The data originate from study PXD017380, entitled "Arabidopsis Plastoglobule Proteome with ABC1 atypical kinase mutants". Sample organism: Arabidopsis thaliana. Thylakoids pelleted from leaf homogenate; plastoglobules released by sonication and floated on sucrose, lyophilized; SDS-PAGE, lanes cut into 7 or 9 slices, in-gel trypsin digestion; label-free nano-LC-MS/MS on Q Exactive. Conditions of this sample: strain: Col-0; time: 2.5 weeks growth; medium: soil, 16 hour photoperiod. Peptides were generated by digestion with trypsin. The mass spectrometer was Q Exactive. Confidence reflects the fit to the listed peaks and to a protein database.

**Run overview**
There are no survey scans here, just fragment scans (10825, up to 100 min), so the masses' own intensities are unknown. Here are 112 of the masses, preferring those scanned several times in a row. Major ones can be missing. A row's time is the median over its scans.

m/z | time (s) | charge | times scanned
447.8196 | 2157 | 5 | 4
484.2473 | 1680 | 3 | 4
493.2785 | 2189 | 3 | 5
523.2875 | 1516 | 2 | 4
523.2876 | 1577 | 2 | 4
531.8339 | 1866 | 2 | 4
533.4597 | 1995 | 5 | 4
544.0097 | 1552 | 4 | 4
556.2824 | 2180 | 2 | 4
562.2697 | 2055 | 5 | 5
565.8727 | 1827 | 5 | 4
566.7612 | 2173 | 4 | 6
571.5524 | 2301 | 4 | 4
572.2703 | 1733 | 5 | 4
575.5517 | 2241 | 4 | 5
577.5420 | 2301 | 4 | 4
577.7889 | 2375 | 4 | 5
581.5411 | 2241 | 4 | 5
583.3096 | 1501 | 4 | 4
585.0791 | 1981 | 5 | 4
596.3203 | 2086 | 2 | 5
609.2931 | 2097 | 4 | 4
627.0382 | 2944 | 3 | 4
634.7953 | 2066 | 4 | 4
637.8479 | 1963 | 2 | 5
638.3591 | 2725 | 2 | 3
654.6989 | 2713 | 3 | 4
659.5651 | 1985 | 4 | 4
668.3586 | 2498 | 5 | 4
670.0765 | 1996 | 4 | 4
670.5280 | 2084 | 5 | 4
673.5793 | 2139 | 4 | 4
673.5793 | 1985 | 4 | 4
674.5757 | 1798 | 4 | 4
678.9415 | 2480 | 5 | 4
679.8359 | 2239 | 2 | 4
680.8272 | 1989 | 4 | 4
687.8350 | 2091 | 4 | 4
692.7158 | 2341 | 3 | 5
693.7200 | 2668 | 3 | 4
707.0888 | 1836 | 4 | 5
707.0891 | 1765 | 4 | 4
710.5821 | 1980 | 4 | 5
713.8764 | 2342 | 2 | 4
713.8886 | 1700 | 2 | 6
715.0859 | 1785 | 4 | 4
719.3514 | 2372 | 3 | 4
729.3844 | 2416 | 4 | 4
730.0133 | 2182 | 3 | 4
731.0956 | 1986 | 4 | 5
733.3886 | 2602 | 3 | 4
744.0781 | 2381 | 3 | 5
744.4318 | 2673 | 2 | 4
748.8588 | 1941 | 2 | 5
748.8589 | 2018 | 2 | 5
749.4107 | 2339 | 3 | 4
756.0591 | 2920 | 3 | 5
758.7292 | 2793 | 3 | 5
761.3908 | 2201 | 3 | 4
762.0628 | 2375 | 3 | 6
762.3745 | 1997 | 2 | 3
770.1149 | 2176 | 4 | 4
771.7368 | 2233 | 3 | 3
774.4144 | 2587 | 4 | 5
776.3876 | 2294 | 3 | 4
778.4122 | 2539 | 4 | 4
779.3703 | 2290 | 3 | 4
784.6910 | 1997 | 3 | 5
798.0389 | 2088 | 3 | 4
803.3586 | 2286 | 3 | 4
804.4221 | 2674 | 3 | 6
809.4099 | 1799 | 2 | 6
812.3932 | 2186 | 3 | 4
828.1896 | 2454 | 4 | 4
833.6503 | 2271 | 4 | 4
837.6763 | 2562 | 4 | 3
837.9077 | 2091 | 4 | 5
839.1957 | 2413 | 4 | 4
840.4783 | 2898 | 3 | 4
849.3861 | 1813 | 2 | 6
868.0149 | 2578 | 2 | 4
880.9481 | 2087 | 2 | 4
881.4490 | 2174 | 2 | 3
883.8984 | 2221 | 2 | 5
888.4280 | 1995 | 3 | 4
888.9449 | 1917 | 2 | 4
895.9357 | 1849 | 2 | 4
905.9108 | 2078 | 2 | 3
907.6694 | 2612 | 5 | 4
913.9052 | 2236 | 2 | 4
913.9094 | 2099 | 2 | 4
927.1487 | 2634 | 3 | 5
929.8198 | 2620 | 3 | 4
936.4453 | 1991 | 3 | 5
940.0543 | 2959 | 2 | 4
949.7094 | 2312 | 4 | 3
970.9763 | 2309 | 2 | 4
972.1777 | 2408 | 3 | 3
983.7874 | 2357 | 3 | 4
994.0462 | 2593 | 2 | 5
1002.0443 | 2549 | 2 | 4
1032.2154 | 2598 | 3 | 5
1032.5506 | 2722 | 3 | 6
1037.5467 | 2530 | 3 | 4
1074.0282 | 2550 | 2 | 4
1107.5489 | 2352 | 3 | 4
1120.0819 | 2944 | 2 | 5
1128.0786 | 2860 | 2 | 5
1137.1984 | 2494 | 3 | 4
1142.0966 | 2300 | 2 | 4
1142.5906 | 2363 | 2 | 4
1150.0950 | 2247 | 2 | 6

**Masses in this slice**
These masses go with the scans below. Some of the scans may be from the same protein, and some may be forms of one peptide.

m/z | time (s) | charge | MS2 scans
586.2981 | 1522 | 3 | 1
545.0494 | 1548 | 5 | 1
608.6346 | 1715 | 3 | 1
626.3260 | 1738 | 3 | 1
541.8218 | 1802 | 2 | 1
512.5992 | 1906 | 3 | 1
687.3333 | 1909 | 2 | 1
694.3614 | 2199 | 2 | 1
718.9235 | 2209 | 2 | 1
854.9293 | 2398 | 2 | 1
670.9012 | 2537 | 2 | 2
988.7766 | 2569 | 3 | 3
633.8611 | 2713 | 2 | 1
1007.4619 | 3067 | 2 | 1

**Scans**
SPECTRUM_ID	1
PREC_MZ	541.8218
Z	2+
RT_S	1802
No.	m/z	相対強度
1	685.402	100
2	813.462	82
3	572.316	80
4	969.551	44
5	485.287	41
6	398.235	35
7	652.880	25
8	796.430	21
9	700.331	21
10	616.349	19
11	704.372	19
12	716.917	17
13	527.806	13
What each peak is: y4 = 485.287 | y5 +S = 572.316 | y6 +L = 685.402 | y7 +Q = 813.462 | y9 +GV = 969.551 | y7-NH3 = 796.430
Assignment: IGVQLSPNVR 99%

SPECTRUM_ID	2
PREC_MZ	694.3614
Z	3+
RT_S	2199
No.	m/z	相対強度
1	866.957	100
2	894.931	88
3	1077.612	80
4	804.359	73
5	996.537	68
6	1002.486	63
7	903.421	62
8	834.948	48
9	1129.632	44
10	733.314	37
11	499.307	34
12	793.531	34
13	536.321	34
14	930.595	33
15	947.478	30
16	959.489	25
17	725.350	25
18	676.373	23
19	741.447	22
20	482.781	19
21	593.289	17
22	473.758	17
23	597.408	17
What each peak is: no ion series assigned
Assignment: no reliable match

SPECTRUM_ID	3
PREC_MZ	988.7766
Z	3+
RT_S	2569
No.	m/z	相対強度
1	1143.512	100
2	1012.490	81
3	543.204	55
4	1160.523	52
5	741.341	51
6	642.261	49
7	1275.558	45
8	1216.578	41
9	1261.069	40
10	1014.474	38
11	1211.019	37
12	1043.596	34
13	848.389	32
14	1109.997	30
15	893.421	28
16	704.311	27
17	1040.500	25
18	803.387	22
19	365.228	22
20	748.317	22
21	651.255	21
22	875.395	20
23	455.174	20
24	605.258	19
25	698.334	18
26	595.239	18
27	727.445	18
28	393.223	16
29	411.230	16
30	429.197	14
What each peak is: no ion series assigned
Assignment: unknown

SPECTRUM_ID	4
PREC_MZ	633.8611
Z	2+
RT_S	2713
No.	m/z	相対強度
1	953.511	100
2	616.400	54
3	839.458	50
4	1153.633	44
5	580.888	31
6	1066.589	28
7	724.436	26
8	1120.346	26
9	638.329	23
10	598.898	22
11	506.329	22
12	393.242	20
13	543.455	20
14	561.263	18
What each peak is: y3 +VFK = 393.242 | y4 +L = 506.329 | y6 +FA = 724.436 | y7 +D = 839.458 | y8 +N = 953.511 | y9 +L = 1066.589 | y10 +S = 1153.633
Assignment: LSLNDFALVFK 99%

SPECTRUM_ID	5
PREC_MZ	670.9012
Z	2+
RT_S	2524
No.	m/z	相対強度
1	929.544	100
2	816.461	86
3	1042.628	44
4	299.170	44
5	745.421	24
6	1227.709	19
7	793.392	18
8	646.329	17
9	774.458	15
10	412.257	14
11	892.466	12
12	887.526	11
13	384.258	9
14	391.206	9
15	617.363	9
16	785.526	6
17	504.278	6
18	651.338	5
What each peak is: y4 = 504.278 | y5 +L = 617.363 | y6 +Q = 745.421 | y7 +A = 816.461 | y8 +I = 929.544 | y9 +I = 1042.628 | y11 +GQ = 1227.709 | b3 +IGQ = 299.170 | b4 +I = 412.257
Assignment: IGQIIAQLLSER 99%

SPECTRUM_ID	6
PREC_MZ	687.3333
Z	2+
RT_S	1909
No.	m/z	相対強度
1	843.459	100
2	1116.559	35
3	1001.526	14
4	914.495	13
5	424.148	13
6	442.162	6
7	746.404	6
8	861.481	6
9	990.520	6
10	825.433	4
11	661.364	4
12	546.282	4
What each peak is: y6 = 746.404 | y7 +P = 843.459 | y8 +A = 914.495 | y9 +S = 1001.526 | y10 +D = 1116.559 | b4-H2O = 442.162
Assignment: EQDSAPSLEELR 99%

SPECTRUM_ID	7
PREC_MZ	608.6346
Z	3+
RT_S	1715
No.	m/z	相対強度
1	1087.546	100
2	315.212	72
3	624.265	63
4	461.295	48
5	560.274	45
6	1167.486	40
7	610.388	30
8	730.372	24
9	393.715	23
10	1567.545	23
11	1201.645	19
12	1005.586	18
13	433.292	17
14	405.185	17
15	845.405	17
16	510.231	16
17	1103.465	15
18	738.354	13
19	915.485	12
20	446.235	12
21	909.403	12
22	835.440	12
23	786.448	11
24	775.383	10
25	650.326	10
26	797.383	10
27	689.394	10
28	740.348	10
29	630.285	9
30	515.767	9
What each peak is: y4 = 510.231 | y5 +N = 624.265 | y8 +DGI = 909.403 | y10 +EE = 1167.486 | b4 = 461.295 | b7 +PVE = 786.448 | b8 +E = 915.485 | b9++ +D = 515.767 | b10 +G = 1087.546 | y3-H2O = 405.185 | y7-CH4SO = 730.372 | y8-CH4SO = 845.405 | a4 = 433.292
Assignment: PLLHPVEEDGINSEM[Oxidation]K 99%

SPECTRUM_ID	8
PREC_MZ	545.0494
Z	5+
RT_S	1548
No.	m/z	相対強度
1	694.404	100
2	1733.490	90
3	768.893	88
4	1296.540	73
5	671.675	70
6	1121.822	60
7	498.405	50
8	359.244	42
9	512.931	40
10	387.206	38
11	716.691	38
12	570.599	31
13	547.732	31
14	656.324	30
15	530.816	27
What each peak is: y3 +ALR = 359.244 | y6 +PTH = 694.404 | y13++ = 768.893 | y13+++ = 512.931
Assignment: SGM[Oxidation]FETTDYHPQDHHEVPTHALR 60%

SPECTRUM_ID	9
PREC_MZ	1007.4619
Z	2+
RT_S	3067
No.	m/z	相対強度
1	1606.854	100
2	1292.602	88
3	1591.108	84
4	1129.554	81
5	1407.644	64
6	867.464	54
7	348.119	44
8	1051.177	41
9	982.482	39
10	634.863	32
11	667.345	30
What each peak is: y5 = 667.345 | y7 +SL = 867.464 | y8 +D = 982.482 | y9 +F = 1129.554 | y10 +Y = 1292.602 | y11 +D = 1407.644 | b3-H2O = 348.119
Assignment: DSYLQDYFDSLSEYLR 90%

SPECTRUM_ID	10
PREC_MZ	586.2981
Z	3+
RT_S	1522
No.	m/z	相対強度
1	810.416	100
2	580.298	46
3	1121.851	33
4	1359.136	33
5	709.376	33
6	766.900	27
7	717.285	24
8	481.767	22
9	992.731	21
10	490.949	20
What each peak is: y6 = 709.376 | y8++ +RP = 481.767 | y13++ = 766.900 | y14++ +S = 810.416 | prec-H2O+++ = 580.298
Assignment: HSDLVQDRPSTAQFR 90%

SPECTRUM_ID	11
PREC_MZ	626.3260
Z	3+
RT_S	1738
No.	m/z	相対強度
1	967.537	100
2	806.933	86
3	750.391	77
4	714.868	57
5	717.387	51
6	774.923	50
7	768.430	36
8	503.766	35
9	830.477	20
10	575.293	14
What each peak is: y7 = 717.387 | y8 +L = 830.477 | y9 +H = 967.537 | y13++ = 714.868 | y14++ +A = 750.391 | y15++ +L = 806.933
Assignment: TYLAM[Oxidation]SQVHLNSGNVVK 90%

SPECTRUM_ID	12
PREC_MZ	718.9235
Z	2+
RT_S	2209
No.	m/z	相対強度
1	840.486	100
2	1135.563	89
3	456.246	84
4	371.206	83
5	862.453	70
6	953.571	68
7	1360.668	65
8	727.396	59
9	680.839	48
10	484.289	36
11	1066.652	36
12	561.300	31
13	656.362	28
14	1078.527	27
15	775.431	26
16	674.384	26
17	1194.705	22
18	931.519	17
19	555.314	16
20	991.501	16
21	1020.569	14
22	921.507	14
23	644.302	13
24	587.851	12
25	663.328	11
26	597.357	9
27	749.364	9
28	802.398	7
What each peak is: y4 = 456.246 | y5 +V = 555.314 | y6 +T = 656.362 | y7 +A = 727.396 | y8 +L = 840.486 | y9 +I = 953.571 | y10 +L = 1066.652 | y11 +Q = 1194.705 | b5 = 597.357
Assignment: IEQLILATVPDPK 99%

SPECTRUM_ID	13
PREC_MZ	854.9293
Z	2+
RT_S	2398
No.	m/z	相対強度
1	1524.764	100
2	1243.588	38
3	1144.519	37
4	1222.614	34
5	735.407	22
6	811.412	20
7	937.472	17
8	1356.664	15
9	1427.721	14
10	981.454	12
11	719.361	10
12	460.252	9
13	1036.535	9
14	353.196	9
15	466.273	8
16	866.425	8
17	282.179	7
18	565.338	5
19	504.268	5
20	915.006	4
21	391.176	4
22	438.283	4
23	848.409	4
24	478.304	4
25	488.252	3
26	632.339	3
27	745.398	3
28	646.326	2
What each peak is: y3 +DEK = 391.176 | y4 +L = 504.268 | y6 +SQ = 719.361 | y7 +F = 866.425 | y8 +D = 981.454 | y9 +Y = 1144.519 | y10 +V = 1243.588 | y11 +L = 1356.664 | y12 +A = 1427.721 | y13 +P = 1524.764 | y14++ +P = 811.412 | b5 = 466.273 | b6 +V = 565.338 | y7-H2O = 848.409 | int. PPALV = 478.304
Assignment: SPPALVYDFSQLDEK 99%

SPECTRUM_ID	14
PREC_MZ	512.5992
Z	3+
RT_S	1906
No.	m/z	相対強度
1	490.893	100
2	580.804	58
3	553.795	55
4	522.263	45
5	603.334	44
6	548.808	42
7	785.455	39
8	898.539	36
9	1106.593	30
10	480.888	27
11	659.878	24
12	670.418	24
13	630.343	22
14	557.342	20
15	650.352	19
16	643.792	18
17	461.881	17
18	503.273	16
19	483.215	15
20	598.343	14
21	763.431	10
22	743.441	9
What each peak is: y5 = 557.342 | y7 +DL = 785.455 | y8 +L = 898.539 | y10++ +DM[Oxidation] = 580.804 | y11++ +V = 630.343 | y10-CH4SO++ = 548.808 | y11-CH4SO++ = 598.343
Assignment: EFVDM[Oxidation]LDLKPGQK 99%

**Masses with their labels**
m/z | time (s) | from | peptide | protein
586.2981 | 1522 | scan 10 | HSDLVQDRPSTAQFR | ATNPC1-2
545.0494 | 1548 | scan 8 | SGM[Oxidation]FETTDYHPQDHHEVPTHALR (uncertain) | At1g31730, if the peptide is right
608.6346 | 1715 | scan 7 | PLLHPVEEDGINSEM[Oxidation]K | ATNPC1-2
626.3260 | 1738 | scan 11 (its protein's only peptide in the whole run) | TYLAM[Oxidation]SQVHLNSGNVVK | EMB976 (rests on one peptide)
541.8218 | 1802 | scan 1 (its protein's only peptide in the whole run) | IGVQLSPNVR | ARASP (or a close relative) (rests on one peptide)
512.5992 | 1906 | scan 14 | EFVDM[Oxidation]LDLKPGQK | NMT3
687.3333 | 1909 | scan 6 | EQDSAPSLEELR | KEA2
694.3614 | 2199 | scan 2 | unknown | -
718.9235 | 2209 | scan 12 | IEQLILATVPDPK | ATNPC1-2
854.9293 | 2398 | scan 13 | SPPALVYDFSQLDEK | At1g62020
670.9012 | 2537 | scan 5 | IGQIIAQLLSER | KEA2
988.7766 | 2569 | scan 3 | unknown | -
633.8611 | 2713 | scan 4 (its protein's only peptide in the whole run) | LSLNDFALVFK | PTAC2 (rests on one peptide)
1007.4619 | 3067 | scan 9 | DSYLQDYFDSLSEYLR | ATNPC1-2

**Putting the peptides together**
- Scans 5 and 6: 2 peptides of K(+) efflux antiporter 2, chloroplastic (KEA2, O65272). These scans cover residues 136-147 and 986-997 of its 1174 residues.
- Scans 7, 9, 10 and 12: 4 peptides of Patched family protein (ATNPC1-2, F4JTN1). These scans cover residues 311-326, 417-429, 883-898 and 1012-1026 of its 1297 residues.